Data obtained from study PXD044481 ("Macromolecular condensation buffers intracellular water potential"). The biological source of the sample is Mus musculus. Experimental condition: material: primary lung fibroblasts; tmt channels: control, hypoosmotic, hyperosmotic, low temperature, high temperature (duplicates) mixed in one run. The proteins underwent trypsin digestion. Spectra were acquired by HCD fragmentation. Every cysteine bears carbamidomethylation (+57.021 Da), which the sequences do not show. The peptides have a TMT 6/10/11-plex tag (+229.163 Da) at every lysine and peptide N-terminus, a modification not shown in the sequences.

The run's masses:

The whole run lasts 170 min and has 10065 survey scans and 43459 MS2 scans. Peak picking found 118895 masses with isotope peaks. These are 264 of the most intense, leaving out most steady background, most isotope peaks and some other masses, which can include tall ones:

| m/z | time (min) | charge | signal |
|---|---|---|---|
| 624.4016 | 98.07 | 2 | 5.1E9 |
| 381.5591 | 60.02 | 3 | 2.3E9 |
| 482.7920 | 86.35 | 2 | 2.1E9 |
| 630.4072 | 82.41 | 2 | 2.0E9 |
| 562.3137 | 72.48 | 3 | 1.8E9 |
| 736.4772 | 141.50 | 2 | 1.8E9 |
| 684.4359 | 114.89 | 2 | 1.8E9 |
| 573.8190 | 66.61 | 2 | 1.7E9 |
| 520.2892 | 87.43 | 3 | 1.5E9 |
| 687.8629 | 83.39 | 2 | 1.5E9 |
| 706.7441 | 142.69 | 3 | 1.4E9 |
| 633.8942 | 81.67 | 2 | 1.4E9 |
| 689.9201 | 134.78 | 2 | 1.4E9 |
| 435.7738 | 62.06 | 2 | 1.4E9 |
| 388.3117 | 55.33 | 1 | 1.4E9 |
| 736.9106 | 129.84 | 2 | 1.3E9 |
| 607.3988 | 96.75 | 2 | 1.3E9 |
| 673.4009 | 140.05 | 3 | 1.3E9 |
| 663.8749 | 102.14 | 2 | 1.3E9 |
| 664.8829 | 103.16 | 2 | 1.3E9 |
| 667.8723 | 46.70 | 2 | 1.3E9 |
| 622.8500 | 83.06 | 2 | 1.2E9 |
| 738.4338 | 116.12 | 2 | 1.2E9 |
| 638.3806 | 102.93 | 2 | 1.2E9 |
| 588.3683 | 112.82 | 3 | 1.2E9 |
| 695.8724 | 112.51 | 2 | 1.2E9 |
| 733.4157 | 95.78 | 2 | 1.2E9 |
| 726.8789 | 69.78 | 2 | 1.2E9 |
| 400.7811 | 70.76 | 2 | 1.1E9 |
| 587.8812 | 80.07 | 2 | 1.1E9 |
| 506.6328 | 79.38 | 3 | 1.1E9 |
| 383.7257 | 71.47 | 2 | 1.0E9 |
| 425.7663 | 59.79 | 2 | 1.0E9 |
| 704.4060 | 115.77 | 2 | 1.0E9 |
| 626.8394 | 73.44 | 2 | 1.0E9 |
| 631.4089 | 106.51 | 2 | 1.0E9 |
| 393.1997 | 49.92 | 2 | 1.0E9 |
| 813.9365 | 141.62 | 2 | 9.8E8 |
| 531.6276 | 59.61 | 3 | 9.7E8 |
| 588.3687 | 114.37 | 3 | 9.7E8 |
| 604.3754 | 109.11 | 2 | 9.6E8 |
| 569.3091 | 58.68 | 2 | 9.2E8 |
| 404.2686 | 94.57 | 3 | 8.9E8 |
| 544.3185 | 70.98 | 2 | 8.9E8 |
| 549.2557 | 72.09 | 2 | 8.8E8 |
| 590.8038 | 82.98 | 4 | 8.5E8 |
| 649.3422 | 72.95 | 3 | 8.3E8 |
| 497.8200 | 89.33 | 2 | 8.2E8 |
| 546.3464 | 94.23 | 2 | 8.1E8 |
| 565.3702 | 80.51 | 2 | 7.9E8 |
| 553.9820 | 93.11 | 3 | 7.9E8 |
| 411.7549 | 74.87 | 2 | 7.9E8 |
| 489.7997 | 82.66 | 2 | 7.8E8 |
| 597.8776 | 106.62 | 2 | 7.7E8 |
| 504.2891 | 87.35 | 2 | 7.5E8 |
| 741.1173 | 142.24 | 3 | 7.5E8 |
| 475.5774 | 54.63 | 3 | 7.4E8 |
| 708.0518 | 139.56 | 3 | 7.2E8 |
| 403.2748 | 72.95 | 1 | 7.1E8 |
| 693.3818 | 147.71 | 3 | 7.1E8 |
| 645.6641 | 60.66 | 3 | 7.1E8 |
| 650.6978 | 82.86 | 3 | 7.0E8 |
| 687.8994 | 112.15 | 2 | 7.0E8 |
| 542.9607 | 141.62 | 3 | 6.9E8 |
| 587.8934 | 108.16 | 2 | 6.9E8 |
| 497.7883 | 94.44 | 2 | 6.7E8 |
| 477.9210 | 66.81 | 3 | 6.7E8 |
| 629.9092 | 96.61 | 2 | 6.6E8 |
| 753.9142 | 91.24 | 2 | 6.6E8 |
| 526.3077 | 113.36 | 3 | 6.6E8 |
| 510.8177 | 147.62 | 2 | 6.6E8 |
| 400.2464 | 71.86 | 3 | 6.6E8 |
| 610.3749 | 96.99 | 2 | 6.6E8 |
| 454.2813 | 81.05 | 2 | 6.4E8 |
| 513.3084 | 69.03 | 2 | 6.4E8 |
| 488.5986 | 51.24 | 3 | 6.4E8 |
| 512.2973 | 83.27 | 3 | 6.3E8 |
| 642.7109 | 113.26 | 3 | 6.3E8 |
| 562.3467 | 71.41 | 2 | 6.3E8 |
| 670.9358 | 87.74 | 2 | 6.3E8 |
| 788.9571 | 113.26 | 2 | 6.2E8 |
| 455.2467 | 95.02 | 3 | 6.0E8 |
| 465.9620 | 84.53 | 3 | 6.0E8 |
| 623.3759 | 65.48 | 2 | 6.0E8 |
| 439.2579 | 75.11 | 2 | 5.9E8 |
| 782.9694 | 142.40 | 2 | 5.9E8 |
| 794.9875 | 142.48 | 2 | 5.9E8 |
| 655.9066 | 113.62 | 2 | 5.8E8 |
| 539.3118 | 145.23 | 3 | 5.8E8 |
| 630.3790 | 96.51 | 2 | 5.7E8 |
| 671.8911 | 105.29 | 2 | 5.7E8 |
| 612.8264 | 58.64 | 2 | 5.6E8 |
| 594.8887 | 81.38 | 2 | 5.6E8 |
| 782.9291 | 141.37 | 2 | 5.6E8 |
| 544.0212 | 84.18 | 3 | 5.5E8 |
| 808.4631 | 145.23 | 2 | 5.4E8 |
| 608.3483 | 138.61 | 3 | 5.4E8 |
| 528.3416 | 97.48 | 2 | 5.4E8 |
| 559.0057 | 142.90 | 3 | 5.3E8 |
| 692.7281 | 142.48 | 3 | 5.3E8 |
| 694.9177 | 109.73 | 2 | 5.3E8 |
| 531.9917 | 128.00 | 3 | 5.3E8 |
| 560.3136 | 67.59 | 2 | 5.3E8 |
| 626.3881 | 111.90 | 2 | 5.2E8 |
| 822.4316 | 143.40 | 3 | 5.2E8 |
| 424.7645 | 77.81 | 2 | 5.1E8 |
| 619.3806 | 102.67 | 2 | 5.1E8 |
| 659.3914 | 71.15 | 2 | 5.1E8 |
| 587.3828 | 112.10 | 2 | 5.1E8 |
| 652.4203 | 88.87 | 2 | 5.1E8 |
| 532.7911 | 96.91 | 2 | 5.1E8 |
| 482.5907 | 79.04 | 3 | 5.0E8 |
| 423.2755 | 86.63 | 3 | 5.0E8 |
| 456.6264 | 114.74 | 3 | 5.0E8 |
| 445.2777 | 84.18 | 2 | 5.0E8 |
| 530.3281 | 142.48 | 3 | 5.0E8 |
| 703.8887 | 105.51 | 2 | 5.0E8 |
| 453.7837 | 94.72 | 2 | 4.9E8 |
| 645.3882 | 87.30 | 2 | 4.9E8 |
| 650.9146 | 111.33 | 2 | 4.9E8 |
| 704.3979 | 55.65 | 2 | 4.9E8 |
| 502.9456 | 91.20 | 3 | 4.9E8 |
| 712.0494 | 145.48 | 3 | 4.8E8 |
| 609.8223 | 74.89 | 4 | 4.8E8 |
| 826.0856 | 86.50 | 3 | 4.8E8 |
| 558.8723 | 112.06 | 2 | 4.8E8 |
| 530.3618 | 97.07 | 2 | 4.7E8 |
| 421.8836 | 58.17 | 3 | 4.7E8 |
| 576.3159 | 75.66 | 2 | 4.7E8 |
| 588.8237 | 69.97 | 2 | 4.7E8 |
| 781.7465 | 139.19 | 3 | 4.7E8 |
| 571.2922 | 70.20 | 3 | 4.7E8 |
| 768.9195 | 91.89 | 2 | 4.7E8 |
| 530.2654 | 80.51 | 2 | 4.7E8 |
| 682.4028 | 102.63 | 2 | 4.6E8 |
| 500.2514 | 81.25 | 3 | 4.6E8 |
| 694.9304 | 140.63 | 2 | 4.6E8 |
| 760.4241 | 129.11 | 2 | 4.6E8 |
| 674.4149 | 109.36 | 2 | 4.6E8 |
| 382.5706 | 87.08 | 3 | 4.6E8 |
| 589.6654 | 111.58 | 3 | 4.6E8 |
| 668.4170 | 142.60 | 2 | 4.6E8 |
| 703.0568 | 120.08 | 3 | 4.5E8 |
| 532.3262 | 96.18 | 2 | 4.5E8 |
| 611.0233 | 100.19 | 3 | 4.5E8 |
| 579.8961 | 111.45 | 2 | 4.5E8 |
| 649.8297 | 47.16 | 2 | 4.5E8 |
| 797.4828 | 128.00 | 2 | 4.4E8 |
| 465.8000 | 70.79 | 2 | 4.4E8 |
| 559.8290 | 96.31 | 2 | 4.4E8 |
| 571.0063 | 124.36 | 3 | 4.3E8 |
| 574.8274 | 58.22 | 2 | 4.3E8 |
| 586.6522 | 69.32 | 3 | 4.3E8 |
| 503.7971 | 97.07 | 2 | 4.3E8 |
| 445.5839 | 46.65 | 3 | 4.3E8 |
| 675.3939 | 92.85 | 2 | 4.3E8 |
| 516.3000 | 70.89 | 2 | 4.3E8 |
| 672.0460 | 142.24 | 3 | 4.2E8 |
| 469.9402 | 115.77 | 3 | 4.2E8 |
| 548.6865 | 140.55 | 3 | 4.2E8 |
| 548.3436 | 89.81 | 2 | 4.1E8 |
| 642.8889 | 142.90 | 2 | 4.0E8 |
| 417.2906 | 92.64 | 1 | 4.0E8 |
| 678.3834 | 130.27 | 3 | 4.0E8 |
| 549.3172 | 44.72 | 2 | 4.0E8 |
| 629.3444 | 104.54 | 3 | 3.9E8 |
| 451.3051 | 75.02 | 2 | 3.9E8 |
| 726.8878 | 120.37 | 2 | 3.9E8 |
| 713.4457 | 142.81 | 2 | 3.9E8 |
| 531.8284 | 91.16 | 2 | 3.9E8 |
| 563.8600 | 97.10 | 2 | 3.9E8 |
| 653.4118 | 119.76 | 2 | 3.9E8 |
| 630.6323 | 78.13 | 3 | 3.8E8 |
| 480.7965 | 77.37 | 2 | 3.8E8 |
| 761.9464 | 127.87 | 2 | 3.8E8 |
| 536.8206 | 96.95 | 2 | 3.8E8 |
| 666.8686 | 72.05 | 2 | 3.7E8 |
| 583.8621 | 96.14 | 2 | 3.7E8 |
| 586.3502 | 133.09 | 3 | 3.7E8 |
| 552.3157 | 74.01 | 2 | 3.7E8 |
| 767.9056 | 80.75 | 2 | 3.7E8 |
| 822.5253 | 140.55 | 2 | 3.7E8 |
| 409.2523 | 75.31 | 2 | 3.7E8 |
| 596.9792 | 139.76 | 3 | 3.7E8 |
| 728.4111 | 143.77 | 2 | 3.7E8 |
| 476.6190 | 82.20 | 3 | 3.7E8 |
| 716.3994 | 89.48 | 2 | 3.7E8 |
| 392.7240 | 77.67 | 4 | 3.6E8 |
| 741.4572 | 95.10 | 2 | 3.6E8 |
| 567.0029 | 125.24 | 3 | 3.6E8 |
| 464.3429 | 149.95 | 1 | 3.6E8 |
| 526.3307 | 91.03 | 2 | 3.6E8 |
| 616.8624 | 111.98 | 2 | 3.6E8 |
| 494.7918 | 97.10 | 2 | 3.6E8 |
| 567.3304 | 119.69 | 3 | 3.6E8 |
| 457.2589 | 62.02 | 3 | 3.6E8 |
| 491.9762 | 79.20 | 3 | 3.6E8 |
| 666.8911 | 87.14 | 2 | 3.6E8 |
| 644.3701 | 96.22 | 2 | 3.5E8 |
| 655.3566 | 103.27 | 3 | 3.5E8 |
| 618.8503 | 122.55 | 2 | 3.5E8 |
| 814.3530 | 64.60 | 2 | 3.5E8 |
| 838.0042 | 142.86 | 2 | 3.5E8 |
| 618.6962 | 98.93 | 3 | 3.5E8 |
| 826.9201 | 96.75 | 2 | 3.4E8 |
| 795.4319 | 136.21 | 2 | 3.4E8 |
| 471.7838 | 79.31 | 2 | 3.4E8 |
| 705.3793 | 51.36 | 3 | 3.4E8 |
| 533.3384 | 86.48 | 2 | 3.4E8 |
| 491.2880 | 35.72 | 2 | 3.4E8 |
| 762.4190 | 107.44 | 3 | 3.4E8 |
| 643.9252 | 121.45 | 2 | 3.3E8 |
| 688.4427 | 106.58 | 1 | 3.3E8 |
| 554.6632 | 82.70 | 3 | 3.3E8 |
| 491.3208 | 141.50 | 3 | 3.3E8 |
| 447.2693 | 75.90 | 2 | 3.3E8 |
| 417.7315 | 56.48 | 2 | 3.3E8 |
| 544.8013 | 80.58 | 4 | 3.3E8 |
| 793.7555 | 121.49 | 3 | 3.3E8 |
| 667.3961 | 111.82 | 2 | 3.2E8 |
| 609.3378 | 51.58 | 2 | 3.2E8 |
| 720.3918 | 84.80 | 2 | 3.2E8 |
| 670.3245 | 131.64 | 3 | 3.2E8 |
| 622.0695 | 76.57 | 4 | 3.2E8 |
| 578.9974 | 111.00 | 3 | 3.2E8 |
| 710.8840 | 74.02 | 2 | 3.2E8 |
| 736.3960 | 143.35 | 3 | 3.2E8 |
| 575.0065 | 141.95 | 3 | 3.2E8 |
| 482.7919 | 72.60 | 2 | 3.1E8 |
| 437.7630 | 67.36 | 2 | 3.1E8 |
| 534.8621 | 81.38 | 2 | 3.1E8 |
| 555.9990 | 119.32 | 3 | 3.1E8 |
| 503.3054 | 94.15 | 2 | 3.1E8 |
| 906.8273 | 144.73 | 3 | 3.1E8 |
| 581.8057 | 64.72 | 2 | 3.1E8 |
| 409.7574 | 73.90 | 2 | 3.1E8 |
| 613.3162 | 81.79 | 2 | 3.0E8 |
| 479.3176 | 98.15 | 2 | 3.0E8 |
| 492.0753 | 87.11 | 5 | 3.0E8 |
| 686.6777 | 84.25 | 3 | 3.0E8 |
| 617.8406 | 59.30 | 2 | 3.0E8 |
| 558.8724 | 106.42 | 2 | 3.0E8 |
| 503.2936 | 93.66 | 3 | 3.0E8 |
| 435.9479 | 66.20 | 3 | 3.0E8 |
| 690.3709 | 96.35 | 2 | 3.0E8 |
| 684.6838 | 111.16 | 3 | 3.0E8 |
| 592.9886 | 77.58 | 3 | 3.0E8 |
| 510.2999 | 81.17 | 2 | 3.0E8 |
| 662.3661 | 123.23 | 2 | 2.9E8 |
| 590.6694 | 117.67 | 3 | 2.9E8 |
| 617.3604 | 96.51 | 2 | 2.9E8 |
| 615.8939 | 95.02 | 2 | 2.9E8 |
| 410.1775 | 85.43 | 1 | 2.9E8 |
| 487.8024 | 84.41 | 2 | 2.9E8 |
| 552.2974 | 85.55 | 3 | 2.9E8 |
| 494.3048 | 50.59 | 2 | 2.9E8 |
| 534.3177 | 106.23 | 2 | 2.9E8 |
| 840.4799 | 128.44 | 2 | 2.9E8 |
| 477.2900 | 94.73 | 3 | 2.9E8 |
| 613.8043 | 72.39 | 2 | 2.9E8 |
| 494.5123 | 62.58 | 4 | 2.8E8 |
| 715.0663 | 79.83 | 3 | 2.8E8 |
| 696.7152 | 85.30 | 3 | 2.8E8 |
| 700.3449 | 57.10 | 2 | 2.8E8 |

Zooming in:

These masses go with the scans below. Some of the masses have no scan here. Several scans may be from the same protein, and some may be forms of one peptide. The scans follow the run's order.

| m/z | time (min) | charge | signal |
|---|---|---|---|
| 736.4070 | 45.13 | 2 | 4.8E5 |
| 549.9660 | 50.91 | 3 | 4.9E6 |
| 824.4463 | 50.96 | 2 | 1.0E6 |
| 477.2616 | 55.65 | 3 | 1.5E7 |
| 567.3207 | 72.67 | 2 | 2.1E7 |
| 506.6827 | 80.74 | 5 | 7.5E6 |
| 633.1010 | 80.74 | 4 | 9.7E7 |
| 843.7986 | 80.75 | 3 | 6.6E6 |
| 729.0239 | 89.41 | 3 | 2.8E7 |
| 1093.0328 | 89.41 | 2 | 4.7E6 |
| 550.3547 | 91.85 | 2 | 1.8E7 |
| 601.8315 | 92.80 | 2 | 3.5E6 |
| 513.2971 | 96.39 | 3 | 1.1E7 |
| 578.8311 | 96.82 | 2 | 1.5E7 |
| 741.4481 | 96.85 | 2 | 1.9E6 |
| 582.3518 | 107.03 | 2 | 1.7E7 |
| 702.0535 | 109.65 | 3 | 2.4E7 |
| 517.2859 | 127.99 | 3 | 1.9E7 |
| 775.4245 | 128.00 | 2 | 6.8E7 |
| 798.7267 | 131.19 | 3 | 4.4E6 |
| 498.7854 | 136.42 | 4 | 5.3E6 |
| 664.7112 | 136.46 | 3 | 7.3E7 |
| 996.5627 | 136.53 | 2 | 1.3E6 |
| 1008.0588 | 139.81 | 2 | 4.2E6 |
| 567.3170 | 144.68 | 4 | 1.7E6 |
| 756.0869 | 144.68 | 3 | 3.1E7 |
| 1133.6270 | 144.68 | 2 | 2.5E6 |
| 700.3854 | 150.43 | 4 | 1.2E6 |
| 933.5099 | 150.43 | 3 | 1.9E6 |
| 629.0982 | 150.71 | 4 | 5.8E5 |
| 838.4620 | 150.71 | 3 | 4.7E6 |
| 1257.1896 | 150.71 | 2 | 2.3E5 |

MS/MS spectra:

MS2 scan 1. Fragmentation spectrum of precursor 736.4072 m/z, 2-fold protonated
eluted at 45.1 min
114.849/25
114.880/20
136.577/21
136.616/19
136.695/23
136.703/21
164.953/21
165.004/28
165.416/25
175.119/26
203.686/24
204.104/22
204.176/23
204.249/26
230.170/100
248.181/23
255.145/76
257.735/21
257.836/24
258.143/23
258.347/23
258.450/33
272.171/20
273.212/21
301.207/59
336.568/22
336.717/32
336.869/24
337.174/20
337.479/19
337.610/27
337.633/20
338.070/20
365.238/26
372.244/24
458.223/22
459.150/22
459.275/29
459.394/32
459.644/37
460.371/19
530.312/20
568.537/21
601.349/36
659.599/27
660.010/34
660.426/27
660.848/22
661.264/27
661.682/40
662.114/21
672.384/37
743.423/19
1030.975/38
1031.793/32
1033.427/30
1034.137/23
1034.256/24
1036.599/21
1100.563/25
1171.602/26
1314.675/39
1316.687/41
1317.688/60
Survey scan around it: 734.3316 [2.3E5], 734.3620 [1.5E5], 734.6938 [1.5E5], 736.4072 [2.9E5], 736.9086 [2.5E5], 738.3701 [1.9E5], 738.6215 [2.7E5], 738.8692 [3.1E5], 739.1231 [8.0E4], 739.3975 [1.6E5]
Fragment annotation: 175.12 y1+, 272.17 y2+, 1100.56 y12+, 1171.60 y13+, 301.21 b1+, 372.24 b2+, 459.28 b3+, 530.31 b4+, 601.35 b5+, 672.38 b6+, 743.42 b7+, 255.15 y2-NH3+, 273.21 a1+, 230.17 intact tag
Call: AASAAAATTSPAPR, confident, 99%

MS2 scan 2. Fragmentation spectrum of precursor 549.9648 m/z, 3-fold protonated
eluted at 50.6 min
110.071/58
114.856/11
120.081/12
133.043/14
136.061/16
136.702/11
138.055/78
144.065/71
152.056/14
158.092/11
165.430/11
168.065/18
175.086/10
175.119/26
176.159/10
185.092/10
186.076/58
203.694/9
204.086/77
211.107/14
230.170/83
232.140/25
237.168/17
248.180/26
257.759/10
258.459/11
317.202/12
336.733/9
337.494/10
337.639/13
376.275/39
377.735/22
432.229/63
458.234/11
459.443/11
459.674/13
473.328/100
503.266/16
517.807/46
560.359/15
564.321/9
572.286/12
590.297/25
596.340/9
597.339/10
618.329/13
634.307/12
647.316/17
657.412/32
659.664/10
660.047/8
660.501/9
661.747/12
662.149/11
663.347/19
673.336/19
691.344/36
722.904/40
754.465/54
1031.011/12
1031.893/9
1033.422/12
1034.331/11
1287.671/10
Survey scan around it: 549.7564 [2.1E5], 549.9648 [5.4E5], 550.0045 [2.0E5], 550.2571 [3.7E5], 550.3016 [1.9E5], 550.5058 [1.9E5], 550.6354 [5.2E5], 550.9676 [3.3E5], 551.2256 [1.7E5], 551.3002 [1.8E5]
Fragment annotation: 376.28 y1+, 473.33 y2+, 237.17 y2++, 560.36 y3+, 657.41 y4+, 754.47 y5+, 377.74 y5++, 317.20 b1+, 432.23 b2+, 503.27 b3+, 590.30 b4+, 691.34 b5+, 572.29 b4-H2O+, 673.34 b5-H2O+, 663.35 a5+, 138.06 ox HexNAc fragment, 144.07 ox HexNAc fragment, 168.07 ox HexNAc-2H2O, 186.08 ox HexNAc-H2O, 204.09 ox HexNAc, 722.90 Y0++, 185.09 internal PS, 230.17 intact tag
Call: SDASTPPSPK, carrying O-linked sugar of composition HexNAc1 (+203.079 Da) at an undetermined site, probable, 90%

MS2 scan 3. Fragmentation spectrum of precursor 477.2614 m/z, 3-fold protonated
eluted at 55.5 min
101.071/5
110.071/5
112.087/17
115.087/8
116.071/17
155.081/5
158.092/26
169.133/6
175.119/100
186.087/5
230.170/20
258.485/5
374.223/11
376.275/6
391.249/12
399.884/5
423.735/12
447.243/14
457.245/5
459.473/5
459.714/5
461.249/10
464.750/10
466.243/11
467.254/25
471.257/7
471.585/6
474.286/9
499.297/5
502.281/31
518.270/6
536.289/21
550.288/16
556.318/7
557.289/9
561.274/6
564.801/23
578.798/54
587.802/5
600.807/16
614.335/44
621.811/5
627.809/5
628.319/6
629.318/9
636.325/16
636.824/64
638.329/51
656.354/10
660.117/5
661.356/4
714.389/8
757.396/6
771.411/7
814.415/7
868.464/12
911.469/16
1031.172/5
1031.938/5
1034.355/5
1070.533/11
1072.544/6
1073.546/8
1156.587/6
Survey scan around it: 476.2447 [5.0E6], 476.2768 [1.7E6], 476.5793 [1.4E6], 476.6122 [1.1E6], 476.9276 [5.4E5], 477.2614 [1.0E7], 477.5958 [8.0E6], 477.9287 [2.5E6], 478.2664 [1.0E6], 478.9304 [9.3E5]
Fragment annotation: no assignments
Call: no confident match

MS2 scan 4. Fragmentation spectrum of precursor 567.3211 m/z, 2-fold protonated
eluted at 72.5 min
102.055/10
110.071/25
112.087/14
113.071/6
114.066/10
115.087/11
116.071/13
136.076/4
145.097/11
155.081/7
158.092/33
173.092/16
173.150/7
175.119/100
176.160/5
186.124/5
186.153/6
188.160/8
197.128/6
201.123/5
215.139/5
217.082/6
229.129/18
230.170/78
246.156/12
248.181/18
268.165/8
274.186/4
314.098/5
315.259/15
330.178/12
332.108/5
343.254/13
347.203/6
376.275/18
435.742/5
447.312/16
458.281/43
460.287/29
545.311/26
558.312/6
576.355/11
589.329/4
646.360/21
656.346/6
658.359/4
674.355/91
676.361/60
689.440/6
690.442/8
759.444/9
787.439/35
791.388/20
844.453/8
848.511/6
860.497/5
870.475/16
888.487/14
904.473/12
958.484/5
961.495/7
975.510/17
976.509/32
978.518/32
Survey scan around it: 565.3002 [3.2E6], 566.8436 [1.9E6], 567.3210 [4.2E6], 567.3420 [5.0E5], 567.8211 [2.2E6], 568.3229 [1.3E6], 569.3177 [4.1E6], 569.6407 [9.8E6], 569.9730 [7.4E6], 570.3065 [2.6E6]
Fragment annotation: 175.12 y1+, 246.16 y2+, 347.20 y3+, 460.29 y4+, 589.33 y5+, 676.36 y6+, 791.39 y7+, 343.25 b1+, 458.28 b2+, 545.31 b3+, 674.36 b4+, 787.44 b5+, 888.49 b6+, 158.09 y1-NH3+, 229.13 y2-NH3+, 330.18 y3-NH3+, 656.35 b4-H2O+, 870.48 b6-H2O+, 315.26 a1+, 646.36 a4+, 759.44 a5+, 860.50 a6+, 558.31 prec-H2O++, 145.10 internal TA-CO, 155.08 internal TA-H2O, 173.09 internal TA, 197.13 internal LT-H2O, 215.14 internal LT, 217.08 internal SE, 314.10 internal DSE-H2O, 332.11 internal DSE, 102.06 imm. E, 112.09 imm. R-NH3, 230.17 intact tag
Call: LDSELTAR, confident, 99%

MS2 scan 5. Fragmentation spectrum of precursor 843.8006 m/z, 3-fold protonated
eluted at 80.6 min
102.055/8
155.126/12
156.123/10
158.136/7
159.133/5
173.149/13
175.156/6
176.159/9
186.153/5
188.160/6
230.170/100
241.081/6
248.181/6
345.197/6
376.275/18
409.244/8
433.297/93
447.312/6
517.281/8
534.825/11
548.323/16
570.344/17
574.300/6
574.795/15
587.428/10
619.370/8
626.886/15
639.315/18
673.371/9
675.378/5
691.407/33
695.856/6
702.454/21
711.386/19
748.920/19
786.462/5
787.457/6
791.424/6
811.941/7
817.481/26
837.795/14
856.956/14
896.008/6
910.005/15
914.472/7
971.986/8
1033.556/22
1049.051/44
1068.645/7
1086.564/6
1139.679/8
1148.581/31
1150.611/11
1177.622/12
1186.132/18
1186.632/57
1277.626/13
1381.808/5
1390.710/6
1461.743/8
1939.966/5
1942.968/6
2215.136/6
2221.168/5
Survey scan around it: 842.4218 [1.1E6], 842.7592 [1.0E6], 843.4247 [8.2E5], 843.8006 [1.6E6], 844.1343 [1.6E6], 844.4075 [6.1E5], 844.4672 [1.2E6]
Fragment annotation: 376.28 y1+, 433.30 y2+, 548.32 y3+, 711.39 y4+, 1068.65 y5+, 534.83 y5++, 1139.68 y6+, 570.34 y6++, 626.89 y7++, 1381.81 y8+, 691.41 y8++, 748.92 y9++, 856.96 y11++, 914.47 y12++, 1942.97 y13+, 971.99 y13++, 587.43 b1+, 702.45 b2+, 817.48 b3+, 409.24 b3++, 1033.56 b5+, 517.28 b5++, 1148.58 b6+, 574.80 b6++, 1277.63 b7+, 639.32 b7++, 1390.71 b8+, 695.86 b8++, 1461.74 b9+, 910.01 b10++, 1049.05 b12++, 837.80 prec-H2O+++, 102.06 imm. E, 230.17 intact tag
Call: KDDTDDEIAKYDGK, confident, 99%

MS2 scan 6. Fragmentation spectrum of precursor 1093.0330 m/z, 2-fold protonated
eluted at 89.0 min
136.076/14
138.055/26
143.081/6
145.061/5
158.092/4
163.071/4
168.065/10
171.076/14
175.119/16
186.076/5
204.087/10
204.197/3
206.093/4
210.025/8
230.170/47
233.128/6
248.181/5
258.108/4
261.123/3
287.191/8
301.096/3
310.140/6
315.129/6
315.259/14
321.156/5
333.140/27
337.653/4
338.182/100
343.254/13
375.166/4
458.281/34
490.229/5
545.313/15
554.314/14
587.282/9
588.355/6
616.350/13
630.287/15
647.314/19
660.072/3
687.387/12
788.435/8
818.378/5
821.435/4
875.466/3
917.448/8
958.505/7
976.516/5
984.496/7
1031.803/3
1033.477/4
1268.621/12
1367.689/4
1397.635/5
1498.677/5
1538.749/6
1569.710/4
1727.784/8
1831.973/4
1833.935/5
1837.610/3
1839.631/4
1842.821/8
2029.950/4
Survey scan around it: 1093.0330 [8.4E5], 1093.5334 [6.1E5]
Fragment annotation: 175.12 y1+, 338.18 y2+, 647.31 y5+, 818.38 y7+, 917.45 y8+, 1397.64 y12+, 1498.68 y13+, 1569.71 y14+, 1727.78 y16+, 1842.82 y17+, 343.25 b1+, 458.28 b2+, 545.31 b3+, 616.35 b4+, 687.39 b5+, 788.44 b6+, 875.47 b7+, 976.52 b8+, 1268.62 b10+, 1367.69 b11+, 1538.75 b13+, 158.09 y1-NH3+, 321.16 y2-NH3+, 630.29 y5-NH3+, 958.51 b8-H2O+, 315.26 a1+, 588.36 a4+, 143.08 internal AA, 310.14 internal PPD, 136.08 imm. Y, 230.17 intact tag
Call: IDSAATSTYEVGNPPDYR, confident, 99%

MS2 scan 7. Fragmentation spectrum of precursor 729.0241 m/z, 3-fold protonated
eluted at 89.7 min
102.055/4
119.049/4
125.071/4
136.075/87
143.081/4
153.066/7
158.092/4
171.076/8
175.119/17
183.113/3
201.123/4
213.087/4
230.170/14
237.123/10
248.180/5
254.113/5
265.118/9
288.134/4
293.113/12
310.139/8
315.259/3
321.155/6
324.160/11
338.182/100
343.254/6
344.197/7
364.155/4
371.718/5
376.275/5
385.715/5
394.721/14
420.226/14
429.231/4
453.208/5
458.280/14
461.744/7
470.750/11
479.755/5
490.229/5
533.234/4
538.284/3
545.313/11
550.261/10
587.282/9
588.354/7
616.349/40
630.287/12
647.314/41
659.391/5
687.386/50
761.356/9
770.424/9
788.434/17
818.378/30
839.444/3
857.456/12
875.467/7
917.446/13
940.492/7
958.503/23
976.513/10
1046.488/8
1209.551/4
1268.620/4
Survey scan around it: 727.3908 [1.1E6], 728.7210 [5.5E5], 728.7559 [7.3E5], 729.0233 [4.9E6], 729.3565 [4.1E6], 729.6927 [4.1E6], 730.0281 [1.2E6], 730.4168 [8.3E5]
Same neutral mass as scan 6, at another charge. The peaks in common include that scan's b7+, b8+, b10+, y1+, y2+, y5+, y7+ and y8+.
Fragment annotation: 175.12 y1+, 338.18 y2+, 453.21 y3+, 550.26 y4+, 647.31 y5+, 324.16 y5++, 761.36 y6+, 818.38 y7+, 917.45 y8+, 1046.49 y9+, 1209.55 y10+, 343.25 b1+, 458.28 b2+, 545.31 b3+, 616.35 b4+, 687.39 b5+, 788.43 b6+, 875.47 b7+, 976.51 b8+, 1268.62 b10+, 158.09 y1-NH3+, 321.16 y2-NH3+, 533.23 y4-NH3+, 630.29 y5-NH3+, 770.42 b6-H2O+, 857.46 b7-H2O+, 958.50 b8-H2O+, 315.26 a1+, 588.35 a4+, 659.39 a5+, 143.08 internal AA, 213.09 internal PD, 237.12 internal TY-CO, 265.12 internal TY, 293.11 internal YE, 310.14 internal PPD, 102.06 imm. E, 136.08 imm. Y, 230.17 intact tag
Call: IDSAATSTYEVGNPPDYR, confident, 99%

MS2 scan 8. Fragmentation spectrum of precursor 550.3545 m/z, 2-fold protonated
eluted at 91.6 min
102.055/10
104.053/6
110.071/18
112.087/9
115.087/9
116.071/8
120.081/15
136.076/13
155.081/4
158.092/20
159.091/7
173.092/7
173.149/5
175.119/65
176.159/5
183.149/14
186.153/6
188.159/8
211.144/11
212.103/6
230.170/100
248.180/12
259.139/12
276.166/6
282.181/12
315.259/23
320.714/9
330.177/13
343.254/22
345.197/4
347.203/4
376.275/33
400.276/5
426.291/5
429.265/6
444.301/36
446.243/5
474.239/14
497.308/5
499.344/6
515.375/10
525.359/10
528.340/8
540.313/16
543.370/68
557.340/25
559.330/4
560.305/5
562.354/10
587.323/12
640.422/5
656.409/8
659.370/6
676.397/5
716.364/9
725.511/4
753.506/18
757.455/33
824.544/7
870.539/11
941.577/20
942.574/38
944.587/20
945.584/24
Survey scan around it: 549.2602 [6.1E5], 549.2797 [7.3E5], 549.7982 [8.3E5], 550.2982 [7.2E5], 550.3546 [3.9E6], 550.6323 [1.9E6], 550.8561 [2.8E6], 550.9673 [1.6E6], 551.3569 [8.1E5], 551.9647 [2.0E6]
Fragment annotation: 175.12 y1+, 276.17 y2+, 347.20 y3+, 557.34 y5+, 656.41 y6+, 757.46 y7+, 343.25 b1+, 444.30 b2+, 543.37 b3+, 640.42 b4+, 753.51 b5+, 824.54 b6+, 158.09 y1-NH3+, 259.14 y2-NH3+, 330.18 y3-NH3+, 540.31 y5-NH3+, 426.29 b2-H2O+, 525.36 b3-H2O+, 315.26 a1+, 515.38 a3+, 725.51 a5+, 155.08 internal AT-H2O, 173.09 internal AT, 183.15 internal PI-CO, 211.14 internal PI, 282.18 internal PIA, 112.09 imm. R-NH3, 230.17 intact tag
Call: ITVPIATR, confident, 99%

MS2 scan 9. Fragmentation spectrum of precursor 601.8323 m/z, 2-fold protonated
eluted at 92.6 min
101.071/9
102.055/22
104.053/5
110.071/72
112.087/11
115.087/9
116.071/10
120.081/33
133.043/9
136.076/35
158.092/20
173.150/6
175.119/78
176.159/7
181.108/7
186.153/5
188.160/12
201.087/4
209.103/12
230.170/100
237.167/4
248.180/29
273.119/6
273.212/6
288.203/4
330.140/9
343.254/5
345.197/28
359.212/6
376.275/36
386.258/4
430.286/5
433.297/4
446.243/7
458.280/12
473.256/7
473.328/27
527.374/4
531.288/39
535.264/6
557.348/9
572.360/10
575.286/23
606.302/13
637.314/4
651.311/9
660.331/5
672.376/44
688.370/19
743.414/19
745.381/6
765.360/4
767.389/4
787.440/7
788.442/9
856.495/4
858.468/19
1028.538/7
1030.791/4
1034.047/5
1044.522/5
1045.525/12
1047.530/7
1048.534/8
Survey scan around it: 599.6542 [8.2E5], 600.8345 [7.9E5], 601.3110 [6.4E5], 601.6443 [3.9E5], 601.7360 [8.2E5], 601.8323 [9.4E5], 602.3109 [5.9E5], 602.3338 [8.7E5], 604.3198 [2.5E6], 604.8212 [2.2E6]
Fragment annotation: 175.12 y1+, 531.29 y5+, 745.38 y7+, 858.47 y8+, 345.20 b1+, 458.28 b2+, 557.35 b3+, 672.38 b4+, 743.41 b5+, 856.50 b6+, 1028.54 b8+, 158.09 y1-NH3+, 273.12 y2-NH3+, 330.14 y3-NH3+, 430.29 a2+, 112.09 imm. R-NH3, 230.17 intact tag
Call: DIVDALGDR, confident, 99%
Probably co-isolated: SEELVAEAHALCSR/3 at m/z 600.98, with 446.24 b2+, 535.26 y4+, 575.29 b3+, 606.30 y5+, 688.37 b4+, 787.44 b5+

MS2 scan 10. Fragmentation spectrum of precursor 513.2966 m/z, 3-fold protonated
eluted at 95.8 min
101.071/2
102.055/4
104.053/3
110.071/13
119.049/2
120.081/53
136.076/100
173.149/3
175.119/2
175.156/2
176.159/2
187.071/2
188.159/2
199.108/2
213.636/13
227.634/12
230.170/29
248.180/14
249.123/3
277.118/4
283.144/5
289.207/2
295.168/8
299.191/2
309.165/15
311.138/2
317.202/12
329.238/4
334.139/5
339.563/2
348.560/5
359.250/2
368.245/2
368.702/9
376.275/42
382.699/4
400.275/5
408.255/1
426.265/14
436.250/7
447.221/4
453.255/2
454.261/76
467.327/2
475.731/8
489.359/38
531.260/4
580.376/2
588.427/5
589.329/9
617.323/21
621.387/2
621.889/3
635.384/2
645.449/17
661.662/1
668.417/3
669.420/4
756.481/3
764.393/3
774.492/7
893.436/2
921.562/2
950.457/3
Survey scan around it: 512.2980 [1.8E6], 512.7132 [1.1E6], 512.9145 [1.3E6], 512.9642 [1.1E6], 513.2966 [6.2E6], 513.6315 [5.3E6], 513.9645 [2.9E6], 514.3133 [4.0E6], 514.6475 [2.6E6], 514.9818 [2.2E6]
Fragment annotation: 376.28 y1+, 489.36 y2+, 588.43 y3+, 645.45 y4+, 774.49 y5+, 921.56 y6+, 317.20 b1+, 454.26 b2+, 227.63 b2++, 617.32 b3+, 309.17 b3++, 764.39 b4+, 382.70 b4++, 893.44 b5+, 447.22 b5++, 950.46 b6+, 475.73 b6++, 359.25 y1-NH3+, 756.48 y5-H2O+, 436.25 b2-H2O+, 289.21 a1+, 426.27 a2+, 589.33 a3+, 187.07 internal EG, 249.12 internal FE-CO, 277.12 internal FE, 283.14 internal YF-CO, 311.14 internal YF, 334.14 internal FEG, 102.06 imm. E, 110.07 imm. H, 120.08 imm. F, 136.08 imm. Y, 230.17 intact tag
Call: SHYFEGVLK, confident, 99%

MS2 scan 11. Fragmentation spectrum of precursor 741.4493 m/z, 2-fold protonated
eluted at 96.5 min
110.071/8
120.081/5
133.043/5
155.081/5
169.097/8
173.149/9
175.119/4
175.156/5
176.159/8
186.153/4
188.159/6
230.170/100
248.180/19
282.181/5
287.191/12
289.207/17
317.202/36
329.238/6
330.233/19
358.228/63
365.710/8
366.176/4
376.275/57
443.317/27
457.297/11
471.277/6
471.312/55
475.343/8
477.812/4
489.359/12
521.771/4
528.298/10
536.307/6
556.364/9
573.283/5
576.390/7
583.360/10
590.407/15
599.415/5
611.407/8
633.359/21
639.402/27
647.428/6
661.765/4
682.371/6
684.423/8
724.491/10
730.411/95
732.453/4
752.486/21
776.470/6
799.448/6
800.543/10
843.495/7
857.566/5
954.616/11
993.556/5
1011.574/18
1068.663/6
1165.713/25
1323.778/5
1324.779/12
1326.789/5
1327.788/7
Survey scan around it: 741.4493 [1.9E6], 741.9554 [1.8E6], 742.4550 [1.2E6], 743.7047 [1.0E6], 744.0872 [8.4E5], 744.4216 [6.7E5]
Fragment annotation: 376.28 y1+, 536.31 y2+, 633.36 y3+, 730.41 y4+, 843.50 y5+, 287.19 b1+, 358.23 b2+, 471.31 b3+, 639.40 b5+, 752.49 b6+, 330.23 a2+, 443.32 a3+, 611.41 a5+, 724.49 a6+, 169.10 internal PA, 282.18 internal AIP, 133.04 imm. C(cam), 230.17 intact tag
Call: GAIPALPPCK, confident, 99%

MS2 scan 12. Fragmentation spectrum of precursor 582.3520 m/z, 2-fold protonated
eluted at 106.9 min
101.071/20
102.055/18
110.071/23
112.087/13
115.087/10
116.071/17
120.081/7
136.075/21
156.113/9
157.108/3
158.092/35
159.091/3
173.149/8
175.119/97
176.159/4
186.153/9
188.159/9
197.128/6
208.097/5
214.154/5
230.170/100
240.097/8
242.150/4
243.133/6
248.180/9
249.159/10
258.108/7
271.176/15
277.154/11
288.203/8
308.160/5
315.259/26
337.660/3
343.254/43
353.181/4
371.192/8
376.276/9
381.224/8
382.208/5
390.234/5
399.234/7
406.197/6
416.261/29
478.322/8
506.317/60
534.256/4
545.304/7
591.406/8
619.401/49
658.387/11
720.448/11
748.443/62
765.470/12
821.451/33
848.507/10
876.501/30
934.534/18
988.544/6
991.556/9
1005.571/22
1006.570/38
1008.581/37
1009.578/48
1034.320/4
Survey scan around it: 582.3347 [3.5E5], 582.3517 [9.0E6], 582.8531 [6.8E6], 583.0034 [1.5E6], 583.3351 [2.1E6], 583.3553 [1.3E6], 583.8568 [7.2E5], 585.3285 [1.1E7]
Fragment annotation: 175.12 y1+, 288.20 y2+, 416.26 y3+, 545.30 y4+, 658.39 y5+, 821.45 y6+, 343.25 b1+, 506.32 b2+, 619.40 b3+, 748.44 b4+, 876.50 b5+, 157.11 y1-H2O+, 158.09 y1-NH3+, 271.18 y2-NH3+, 399.23 y3-NH3+, 315.26 a1+, 478.32 a2+, 591.41 a3+, 720.45 a4+, 848.51 a5+, 214.15 internal QL-CO, 240.10 internal EQ-H2O, 242.15 internal QL, 243.13 internal LE, 249.16 internal YL-CO, 258.11 internal EQ, 277.15 internal YL, 353.18 internal LEQ-H2O, 371.19 internal LEQ, 406.20 internal YLE, 534.26 internal YLEQ, 101.07 imm. Q, 102.06 imm. E, 112.09 imm. R-NH3, 136.08 imm. Y, 230.17 intact tag
Call: LYLEQLR, confident, 99%

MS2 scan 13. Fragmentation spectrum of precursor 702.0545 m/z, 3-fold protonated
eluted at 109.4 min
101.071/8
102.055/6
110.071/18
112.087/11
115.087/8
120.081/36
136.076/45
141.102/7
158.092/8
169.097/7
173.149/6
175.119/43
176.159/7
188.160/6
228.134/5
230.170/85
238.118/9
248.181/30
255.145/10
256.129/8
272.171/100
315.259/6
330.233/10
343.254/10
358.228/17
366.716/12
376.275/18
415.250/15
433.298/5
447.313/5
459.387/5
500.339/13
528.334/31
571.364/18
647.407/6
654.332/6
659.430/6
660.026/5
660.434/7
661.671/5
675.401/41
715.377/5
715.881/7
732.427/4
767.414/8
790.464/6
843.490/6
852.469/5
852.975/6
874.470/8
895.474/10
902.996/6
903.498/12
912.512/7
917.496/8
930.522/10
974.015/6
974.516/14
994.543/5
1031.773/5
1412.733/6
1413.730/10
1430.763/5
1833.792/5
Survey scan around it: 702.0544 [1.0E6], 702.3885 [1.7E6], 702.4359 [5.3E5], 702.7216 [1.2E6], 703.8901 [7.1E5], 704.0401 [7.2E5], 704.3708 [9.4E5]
Fragment annotation: 175.12 y1+, 272.17 y2+, 715.38 y12++, 358.23 b1+, 415.25 b2+, 528.33 b3+, 675.40 b4+, 843.49 b6+, 930.52 b7+, 852.47 b13++, 158.09 y1-NH3+, 255.15 y2-NH3+, 654.33 y5-NH3+, 767.41 y6-NH3+, 895.47 y7-NH3+, 994.54 y8-NH3+, 1412.73 y12-NH3+, 330.23 a1+, 500.34 a3+, 647.41 a4+, 141.10 internal PA-CO, 169.10 internal PA, 228.13 internal VQ, 238.12 internal PAS-H2O, 256.13 internal PAS, 101.07 imm. Q, 102.06 imm. E, 112.09 imm. R-NH3, 120.08 imm. F, 136.08 imm. Y, 230.17 intact tag, 715.88 y12++ iso1, 852.98 b13++ iso1, 1413.73 y12-NH3+ iso1
Call: QGIFPASYVQINREPR, confident, 99%

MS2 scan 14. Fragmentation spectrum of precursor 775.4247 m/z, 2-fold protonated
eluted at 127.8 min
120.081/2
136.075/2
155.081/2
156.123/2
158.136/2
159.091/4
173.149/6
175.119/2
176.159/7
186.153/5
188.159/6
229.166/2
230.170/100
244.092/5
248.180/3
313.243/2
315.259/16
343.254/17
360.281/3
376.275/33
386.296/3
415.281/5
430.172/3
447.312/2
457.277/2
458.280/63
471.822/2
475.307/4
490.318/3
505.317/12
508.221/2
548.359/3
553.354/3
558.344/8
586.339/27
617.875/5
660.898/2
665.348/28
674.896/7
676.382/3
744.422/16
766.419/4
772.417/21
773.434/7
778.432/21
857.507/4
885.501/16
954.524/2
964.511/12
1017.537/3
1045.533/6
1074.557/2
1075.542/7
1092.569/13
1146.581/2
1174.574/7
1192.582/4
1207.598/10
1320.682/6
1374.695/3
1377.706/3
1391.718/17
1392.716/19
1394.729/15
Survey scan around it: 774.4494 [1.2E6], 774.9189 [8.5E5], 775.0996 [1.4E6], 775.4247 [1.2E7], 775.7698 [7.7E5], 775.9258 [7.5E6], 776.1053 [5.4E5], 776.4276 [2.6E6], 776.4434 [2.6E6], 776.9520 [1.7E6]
Fragment annotation: 376.28 y1+, 505.32 y2+, 665.35 y3+, 778.43 y4+, 964.51 y5+, 1092.57 y6+, 1207.60 y7+, 343.25 b1+, 458.28 b2+, 586.34 b3+, 772.42 b4+, 885.50 b5+, 1045.53 b6+, 1174.57 b7+, 1074.56 y6-H2O+, 1075.54 y6-NH3+, 315.26 a1+, 558.34 a3+, 744.42 a4+, 857.51 a5+, 1017.54 a6+, 1146.58 a7+, 766.42 prec-H2O++, 244.09 internal DQ, 430.17 internal DQW, 159.09 imm. W, 230.17 intact tag
Call: LDQWLCEK, confident, 99%

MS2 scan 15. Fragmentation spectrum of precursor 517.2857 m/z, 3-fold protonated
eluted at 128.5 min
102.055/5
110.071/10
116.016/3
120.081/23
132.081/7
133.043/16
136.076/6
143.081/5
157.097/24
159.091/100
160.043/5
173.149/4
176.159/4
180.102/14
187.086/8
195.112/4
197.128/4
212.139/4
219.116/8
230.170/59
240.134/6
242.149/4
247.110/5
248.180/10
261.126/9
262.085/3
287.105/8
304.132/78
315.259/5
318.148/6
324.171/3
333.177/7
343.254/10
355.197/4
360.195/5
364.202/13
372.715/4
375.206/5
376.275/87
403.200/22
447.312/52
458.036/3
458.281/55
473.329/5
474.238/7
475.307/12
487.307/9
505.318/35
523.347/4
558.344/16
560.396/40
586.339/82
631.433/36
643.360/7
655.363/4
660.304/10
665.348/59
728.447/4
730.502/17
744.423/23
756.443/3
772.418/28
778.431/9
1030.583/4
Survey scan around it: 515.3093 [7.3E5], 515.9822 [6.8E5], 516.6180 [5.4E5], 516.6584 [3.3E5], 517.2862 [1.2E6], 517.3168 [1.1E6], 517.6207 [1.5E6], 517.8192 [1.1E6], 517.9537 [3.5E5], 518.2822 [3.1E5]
The same neutral mass as scan 14, in a different charge state. The peaks in common include scan 14's b1+, b2+, b3+, b4+, y1+, y2+, y3+ and y4+.
Fragment annotation: 376.28 y1+, 505.32 y2+, 665.35 y3+, 333.18 y3++, 778.43 y4+, 403.20 y7+++, 343.25 b1+, 458.28 b2+, 586.34 b3+, 772.42 b4+, 487.31 y2-H2O+, 324.17 y3-H2O++, 315.26 a1+, 558.34 a3+, 744.42 a4+, 102.06 imm. E, 133.04 imm. C(cam), 159.09 imm. W, 230.17 intact tag
Call: LDQWLCEK, confident, 99%

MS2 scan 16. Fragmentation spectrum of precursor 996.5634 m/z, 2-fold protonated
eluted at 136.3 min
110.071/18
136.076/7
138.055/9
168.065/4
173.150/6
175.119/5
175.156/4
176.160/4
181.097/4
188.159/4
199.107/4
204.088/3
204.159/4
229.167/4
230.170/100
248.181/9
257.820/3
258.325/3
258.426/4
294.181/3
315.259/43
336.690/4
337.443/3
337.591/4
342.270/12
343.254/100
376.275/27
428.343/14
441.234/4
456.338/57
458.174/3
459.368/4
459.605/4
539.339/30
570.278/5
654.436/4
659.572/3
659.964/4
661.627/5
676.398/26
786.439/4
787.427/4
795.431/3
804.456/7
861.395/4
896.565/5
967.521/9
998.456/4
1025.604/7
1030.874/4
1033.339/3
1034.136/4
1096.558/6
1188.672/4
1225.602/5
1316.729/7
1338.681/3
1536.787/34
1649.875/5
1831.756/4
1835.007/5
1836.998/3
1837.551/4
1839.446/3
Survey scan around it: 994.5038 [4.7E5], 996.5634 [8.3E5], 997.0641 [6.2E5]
Fragment annotation: 376.28 y1+, 539.34 y2+, 676.40 y3+, 804.46 y4+, 967.52 y5+, 1096.56 y6+, 1225.60 y7+, 1338.68 y8+, 1536.79 y10+, 1649.88 y11+, 343.25 b1+, 456.34 b2+, 654.44 b4+, 896.57 b6+, 1025.60 b7+, 1188.67 b8+, 1316.73 b9+, 787.43 y4-NH3+, 315.26 a1+, 428.34 a2+, 181.10 internal PT-H2O, 199.11 internal PT, 441.23 internal PTLE, 570.28 internal PTLEE, 110.07 imm. H, 136.08 imm. Y, 230.17 intact tag
Call: IIPTLEEYQHYK, confident, 99%

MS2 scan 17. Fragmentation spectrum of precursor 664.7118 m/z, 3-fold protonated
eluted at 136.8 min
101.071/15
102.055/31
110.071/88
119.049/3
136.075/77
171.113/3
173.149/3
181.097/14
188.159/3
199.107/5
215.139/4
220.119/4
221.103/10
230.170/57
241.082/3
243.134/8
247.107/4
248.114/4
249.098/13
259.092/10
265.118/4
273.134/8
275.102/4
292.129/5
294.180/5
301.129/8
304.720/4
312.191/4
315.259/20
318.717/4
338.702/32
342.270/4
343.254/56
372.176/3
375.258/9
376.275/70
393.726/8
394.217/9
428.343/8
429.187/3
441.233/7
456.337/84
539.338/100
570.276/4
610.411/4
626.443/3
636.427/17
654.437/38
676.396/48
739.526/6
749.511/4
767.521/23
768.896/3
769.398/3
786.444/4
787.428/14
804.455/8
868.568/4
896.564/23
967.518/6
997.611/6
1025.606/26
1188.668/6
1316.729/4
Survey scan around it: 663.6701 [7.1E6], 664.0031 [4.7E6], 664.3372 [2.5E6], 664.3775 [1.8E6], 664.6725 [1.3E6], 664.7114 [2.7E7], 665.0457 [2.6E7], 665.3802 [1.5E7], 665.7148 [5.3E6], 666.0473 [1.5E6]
Same neutral mass as scan 16, in a different charge state. The peaks in common include scan 16's b7+, b8+, b9+, y1+, y2+, y3+, y4+ and y5+.
Fragment annotation: 376.28 y1+, 539.34 y2+, 676.40 y3+, 338.70 y3++, 804.46 y4+, 967.52 y5+, 768.90 y10++, 343.25 b1+, 456.34 b2+, 654.44 b4+, 767.52 b5+, 896.56 b6+, 1025.61 b7+, 1188.67 b8+, 1316.73 b9+, 786.44 y4-H2O+, 787.43 y4-NH3+, 394.22 y4-NH3++, 636.43 b4-H2O+, 749.51 b5-H2O+, 315.26 a1+, 428.34 a2+, 626.44 a4+, 739.53 a5+, 868.57 a6+, 997.61 a7+, 171.11 internal PT-CO, 181.10 internal PT-H2O, 199.11 internal PT, 215.14 internal TL, 241.08 internal EE-H2O, 243.13 internal LE, 259.09 internal EE, 273.13 internal HY-CO, 292.13 internal YQ, 294.18 internal IPT-H2O, 301.13 internal HY, 312.19 internal IPT, 372.18 internal LEE, 429.19 internal YQH, 441.23 internal PTLE, 570.28 internal PTLEE, 101.07 imm. Q, 102.06 imm. E, 110.07 imm. H, 136.08 imm. Y, 230.17 intact tag, 769.40 y10++ iso1
Call: IIPTLEEYQHYK, confident, 99%

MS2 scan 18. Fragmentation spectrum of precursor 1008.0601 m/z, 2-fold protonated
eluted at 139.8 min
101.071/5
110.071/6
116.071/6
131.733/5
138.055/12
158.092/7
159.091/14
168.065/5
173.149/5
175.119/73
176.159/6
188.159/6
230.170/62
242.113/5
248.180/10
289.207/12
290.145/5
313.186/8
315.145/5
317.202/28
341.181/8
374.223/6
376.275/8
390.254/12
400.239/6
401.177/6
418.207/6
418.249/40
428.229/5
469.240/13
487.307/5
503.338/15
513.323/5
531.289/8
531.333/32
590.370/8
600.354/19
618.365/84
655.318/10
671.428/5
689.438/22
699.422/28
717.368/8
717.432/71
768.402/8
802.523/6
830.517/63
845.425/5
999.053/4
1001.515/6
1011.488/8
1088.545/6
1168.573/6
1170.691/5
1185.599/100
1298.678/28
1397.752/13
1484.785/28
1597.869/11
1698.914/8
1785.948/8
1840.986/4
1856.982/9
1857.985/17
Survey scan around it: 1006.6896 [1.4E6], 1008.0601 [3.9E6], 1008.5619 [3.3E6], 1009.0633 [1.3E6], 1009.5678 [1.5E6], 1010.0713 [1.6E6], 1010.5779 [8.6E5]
Fragment annotation: 175.12 y1+, 290.15 y2+, 418.21 y3+, 531.29 y4+, 717.37 y5+, 845.43 y6+, 1001.52 y8+, 1088.55 y9+, 1185.60 y10+, 1298.68 y11+, 1397.75 y12+, 1484.79 y13+, 1597.87 y14+, 1698.91 y15+, 317.20 b1+, 418.25 b2+, 531.33 b3+, 618.37 b4+, 717.43 b5+, 830.52 b6+, 1170.69 b10+, 1840.99 b15+, 158.09 y1-NH3+, 401.18 y3-NH3+, 1168.57 y10-NH3+, 400.24 b2-H2O+, 513.32 b3-H2O+, 600.35 b4-H2O+, 699.42 b5-H2O+, 289.21 a1+, 390.25 a2+, 503.34 a3+, 590.37 a4+, 689.44 a5+, 802.52 a6+, 999.05 prec-H2O++, 242.11 internal PSG, 315.15 internal QW, 341.18 internal PSGV, 428.23 internal QWI, 469.24 internal PSGVQ, 655.32 internal PSGVQW, 101.07 imm. Q, 159.09 imm. W, 230.17 intact tag
Call: STLSVIPSGVQWIQDR, confident, 99%

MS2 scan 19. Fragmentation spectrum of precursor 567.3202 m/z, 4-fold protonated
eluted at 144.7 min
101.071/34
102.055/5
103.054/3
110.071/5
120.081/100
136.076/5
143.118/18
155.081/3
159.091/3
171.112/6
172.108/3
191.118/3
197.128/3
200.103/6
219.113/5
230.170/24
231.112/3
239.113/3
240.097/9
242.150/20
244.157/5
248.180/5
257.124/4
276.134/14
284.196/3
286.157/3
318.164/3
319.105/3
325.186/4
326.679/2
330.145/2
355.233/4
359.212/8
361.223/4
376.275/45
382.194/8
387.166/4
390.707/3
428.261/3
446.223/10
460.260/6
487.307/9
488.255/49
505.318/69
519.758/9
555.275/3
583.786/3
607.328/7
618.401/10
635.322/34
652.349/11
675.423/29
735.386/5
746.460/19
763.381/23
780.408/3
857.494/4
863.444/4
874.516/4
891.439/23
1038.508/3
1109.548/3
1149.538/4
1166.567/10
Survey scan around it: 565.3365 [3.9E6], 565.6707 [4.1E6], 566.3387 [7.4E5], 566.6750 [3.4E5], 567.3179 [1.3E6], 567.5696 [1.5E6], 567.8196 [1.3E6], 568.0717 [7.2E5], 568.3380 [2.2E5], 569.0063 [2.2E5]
Fragment annotation: 376.28 y1+, 505.32 y2+, 618.40 y3+, 675.42 y4+, 746.46 y5+, 874.52 y6+, 359.21 b1+, 488.26 b2+, 635.32 b3+, 763.38 b4+, 891.44 b5+, 1038.51 b6+, 1109.55 b7+, 1166.57 b8+, 487.31 y2-H2O+, 244.16 y2-H2O++, 857.49 y6-NH3+, 1149.54 b8-NH3+, 460.26 a2+, 607.33 a3+, 735.39 a4+, 863.44 a5+, 143.12 internal GL-CO, 171.11 internal GL, 172.11 internal QA-CO, 191.12 internal FA-CO, 200.10 internal QA, 219.11 internal FA, 242.15 internal LQ, 257.12 internal QQ, 276.13 internal FQ, 284.20 internal GLL, 355.23 internal LLQ, 101.07 imm. Q, 102.06 imm. E, 120.08 imm. F, 230.17 intact tag
Call: EEFQQFAGLLQAGIEK, probable, 90%

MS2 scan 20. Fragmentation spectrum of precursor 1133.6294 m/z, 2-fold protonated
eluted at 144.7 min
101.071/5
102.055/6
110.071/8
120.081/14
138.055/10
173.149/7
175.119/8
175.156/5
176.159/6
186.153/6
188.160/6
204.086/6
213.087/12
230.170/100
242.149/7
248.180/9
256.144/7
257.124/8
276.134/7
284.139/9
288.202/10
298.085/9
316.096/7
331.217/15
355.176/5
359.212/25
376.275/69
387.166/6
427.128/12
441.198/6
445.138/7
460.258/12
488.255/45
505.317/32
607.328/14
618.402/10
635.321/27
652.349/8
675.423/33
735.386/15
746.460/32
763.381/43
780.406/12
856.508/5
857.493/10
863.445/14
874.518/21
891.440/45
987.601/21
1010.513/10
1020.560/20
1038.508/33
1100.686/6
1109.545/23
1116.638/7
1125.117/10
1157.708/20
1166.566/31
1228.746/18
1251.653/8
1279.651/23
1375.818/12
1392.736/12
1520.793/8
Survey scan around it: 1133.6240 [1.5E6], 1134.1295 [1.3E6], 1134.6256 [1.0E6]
The same neutral mass as scan 19, in a different charge state and at about the same time. Recurring here: that scan's b7+, b8+, y1+, y2+, y3+, y4+, y5+ and y6+.
Fragment annotation: 376.28 y1+, 505.32 y2+, 618.40 y3+, 675.42 y4+, 746.46 y5+, 874.52 y6+, 987.60 y7+, 1100.69 y8+, 1157.71 y9+, 1228.75 y10+, 1375.82 y11+, 359.21 b1+, 488.26 b2+, 635.32 b3+, 763.38 b4+, 891.44 b5+, 1038.51 b6+, 1109.55 b7+, 1166.57 b8+, 1279.65 b9+, 1392.74 b10+, 1520.79 b11+, 856.51 y6-H2O+, 857.49 y6-NH3+, 331.22 a1+, 460.26 a2+, 607.33 a3+, 735.39 a4+, 863.45 a5+, 1010.51 a6+, 1251.65 a9+, 1125.12 prec-NH3++, 242.15 internal LQ, 257.12 internal QQ, 276.13 internal FQ, 101.07 imm. Q, 102.06 imm. E, 120.08 imm. F, 230.17 intact tag
Call: EEFQQFAGLLQAGIEK, confident, 99%

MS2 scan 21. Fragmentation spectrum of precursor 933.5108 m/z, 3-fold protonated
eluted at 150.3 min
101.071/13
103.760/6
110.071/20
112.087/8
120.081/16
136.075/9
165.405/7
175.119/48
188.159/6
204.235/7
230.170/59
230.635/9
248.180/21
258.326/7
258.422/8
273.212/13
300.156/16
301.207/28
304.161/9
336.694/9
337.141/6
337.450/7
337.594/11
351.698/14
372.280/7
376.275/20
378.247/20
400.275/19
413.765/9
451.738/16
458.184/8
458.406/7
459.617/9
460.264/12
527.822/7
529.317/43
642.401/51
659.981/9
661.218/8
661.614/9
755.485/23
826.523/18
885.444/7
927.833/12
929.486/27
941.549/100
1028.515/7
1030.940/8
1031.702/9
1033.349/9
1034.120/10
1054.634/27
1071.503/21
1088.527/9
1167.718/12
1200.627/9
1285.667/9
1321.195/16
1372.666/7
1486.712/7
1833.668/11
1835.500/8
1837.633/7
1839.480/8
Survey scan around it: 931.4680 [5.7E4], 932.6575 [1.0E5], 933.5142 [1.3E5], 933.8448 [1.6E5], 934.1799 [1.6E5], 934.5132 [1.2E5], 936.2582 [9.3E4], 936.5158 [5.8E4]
Fragment annotation: 175.12 y1+, 304.16 y2+, 460.26 y3+, 230.64 y3++, 351.70 y5++, 451.74 y7++, 1088.53 y9+, 929.49 y16++, 301.21 b1+, 400.28 b2+, 529.32 b3+, 642.40 b4+, 755.49 b5+, 826.52 b6+, 941.55 b7+, 1054.63 b8+, 1167.72 b9+, 885.44 y7-NH3+, 1071.50 y9-NH3+, 1372.67 y12-NH3+, 1486.71 y13-NH3+, 273.21 a1+, 372.28 a2+, 927.83 prec-NH3+++, 300.16 internal LAD, 101.07 imm. Q, 112.09 imm. R-NH3, 230.17 intact tag
Call: AVEILADIIQNSTLGEAEIERER, confident, 99%

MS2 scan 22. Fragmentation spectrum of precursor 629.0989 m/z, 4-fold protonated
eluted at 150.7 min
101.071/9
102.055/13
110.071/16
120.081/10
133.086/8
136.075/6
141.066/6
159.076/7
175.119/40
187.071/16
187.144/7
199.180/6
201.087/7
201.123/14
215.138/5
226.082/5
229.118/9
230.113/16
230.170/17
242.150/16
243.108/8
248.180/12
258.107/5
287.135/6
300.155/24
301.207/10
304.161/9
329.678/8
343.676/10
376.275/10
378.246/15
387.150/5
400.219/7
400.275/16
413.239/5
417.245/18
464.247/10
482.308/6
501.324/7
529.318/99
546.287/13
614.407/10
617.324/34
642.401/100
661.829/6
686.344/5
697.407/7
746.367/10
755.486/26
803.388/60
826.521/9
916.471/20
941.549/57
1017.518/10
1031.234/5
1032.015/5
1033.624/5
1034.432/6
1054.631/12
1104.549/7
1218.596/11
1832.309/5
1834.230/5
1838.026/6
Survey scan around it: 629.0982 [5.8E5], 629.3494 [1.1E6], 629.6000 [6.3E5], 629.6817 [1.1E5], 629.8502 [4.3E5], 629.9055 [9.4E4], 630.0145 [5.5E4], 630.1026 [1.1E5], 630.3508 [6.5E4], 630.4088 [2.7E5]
Against scan 21, the neutral mass is about 285.14 Da lighter. Shared peaks include that scan's b3+, b4+, b5+, b6+, b7+, b8+, y1+ and y2+. Shifted by that mass: scan 21's y9+ to 803.39 (y7+ here).
Fragment annotation: 175.12 y1+, 304.16 y2+, 417.25 y3+, 546.29 y4+, 617.32 y5+, 746.37 y6+, 803.39 y7+, 916.47 y8+, 1017.52 y9+, 1104.55 y10+, 1218.60 y11+, 301.21 b1+, 400.28 b2+, 529.32 b3+, 642.40 b4+, 755.49 b5+, 826.52 b6+, 941.55 b7+, 1054.63 b8+, 287.14 y2-NH3+, 400.22 y3-NH3+, 501.32 a3+, 614.41 a4+, 159.08 internal AD-CO, 187.07 internal AD, 187.14 internal TL-CO, 201.09 internal EA, 201.12 internal VE-CO, 215.14 internal TL, 229.12 internal VE, 242.15 internal IQ, 243.11 internal QN, 258.11 internal GEA, 300.16 internal LAD, 387.15 internal GEAE, 413.24 internal ILAD, 101.07 imm. Q, 102.06 imm. E, 230.17 intact tag
Call: AVEILADIIQNSTLGEAEIER, confident, 99%

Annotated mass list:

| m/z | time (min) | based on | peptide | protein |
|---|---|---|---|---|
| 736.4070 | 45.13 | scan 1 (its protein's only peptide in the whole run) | AASAAAATTSPAPR | Znf652 (rests on one peptide) |
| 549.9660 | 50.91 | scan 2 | SDASTPPSPK, carrying O-linked sugar of composition HexNAc1 (+203.079 Da) at an undetermined site | Canx |
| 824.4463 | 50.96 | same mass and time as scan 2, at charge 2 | SDASTPPSPK with O-linked sugar of composition HexNAc1 (+203.079 Da) (unlocalised) | Canx |
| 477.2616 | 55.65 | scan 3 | unassigned | - |
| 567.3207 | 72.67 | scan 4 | LDSELTAR | Diaph1 |
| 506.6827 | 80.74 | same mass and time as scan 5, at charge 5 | KDDTDDEIAKYDGK | Canx |
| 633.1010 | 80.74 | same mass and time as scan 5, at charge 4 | KDDTDDEIAKYDGK | Canx |
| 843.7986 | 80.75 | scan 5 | KDDTDDEIAKYDGK | Canx |
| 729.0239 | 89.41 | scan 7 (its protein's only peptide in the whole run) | IDSAATSTYEVGNPPDYR | Acp1 (rests on one peptide) |
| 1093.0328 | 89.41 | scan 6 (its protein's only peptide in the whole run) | IDSAATSTYEVGNPPDYR | Acp1 (rests on one peptide) |
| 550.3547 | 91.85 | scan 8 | ITVPIATR | Itga11 |
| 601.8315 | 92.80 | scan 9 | DIVDALGDR | Itga11 |
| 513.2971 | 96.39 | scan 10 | SHYFEGVLK | Prkag1 |
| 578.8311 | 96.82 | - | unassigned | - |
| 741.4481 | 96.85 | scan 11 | GAIPALPPCK | Pmpcb |
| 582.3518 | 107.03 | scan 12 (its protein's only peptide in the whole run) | LYLEQLR | Rrp9 (rests on one peptide) |
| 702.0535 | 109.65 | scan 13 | QGIFPASYVQINREPR | Sorbs3 |
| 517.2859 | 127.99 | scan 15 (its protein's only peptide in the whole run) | LDQWLCEK | LALBA of Bos taurus, a contaminant (rests on one peptide) |
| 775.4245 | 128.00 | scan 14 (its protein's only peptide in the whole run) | LDQWLCEK | LALBA of Bos taurus, a contaminant (rests on one peptide) |
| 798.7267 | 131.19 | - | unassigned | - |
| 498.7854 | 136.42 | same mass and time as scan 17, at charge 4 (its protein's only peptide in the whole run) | IIPTLEEYQHYK | Hnrnpk (or a close relative) (rests on one peptide) |
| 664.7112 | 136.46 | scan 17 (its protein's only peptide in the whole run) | IIPTLEEYQHYK | Hnrnpk (or a close relative) (rests on one peptide) |
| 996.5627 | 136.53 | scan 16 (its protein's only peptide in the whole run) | IIPTLEEYQHYK | Hnrnpk (or a close relative) (rests on one peptide) |
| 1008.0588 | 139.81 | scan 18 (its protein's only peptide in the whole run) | STLSVIPSGVQWIQDR | Sqor (rests on one peptide) |
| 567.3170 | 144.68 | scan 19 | EEFQQFAGLLQAGIEK | Cryz |
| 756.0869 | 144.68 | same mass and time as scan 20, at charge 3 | EEFQQFAGLLQAGIEK | Cryz |
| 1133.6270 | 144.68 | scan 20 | EEFQQFAGLLQAGIEK | Cryz |
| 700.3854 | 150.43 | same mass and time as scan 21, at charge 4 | AVEILADIIQNSTLGEAEIERER | Pmpcb |
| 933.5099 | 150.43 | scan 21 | AVEILADIIQNSTLGEAEIERER | Pmpcb |
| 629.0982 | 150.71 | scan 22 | AVEILADIIQNSTLGEAEIER | Pmpcb |
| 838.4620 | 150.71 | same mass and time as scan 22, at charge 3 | AVEILADIIQNSTLGEAEIER | Pmpcb |
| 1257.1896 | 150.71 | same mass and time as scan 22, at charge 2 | AVEILADIIQNSTLGEAEIER | Pmpcb |

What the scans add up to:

- Scans 2 and 5: 2 peptides of Calnexin (Canx, P35564). These scans cover residues 49-58 and 91-104 of its 591 residues.
- Scans 8 and 9: 2 peptides of Integrin alpha-11 (Itga11, P61622). These scans cover residues 340-348 and 1007-1014 of its 1188 residues.
- Scans 11, 21 and 22: 3 peptides of Mitochondrial-processing peptidase subunit beta (Pmpcb, Q9CXT8). These scans cover residues 153-175 and 269-278 of its 489 residues.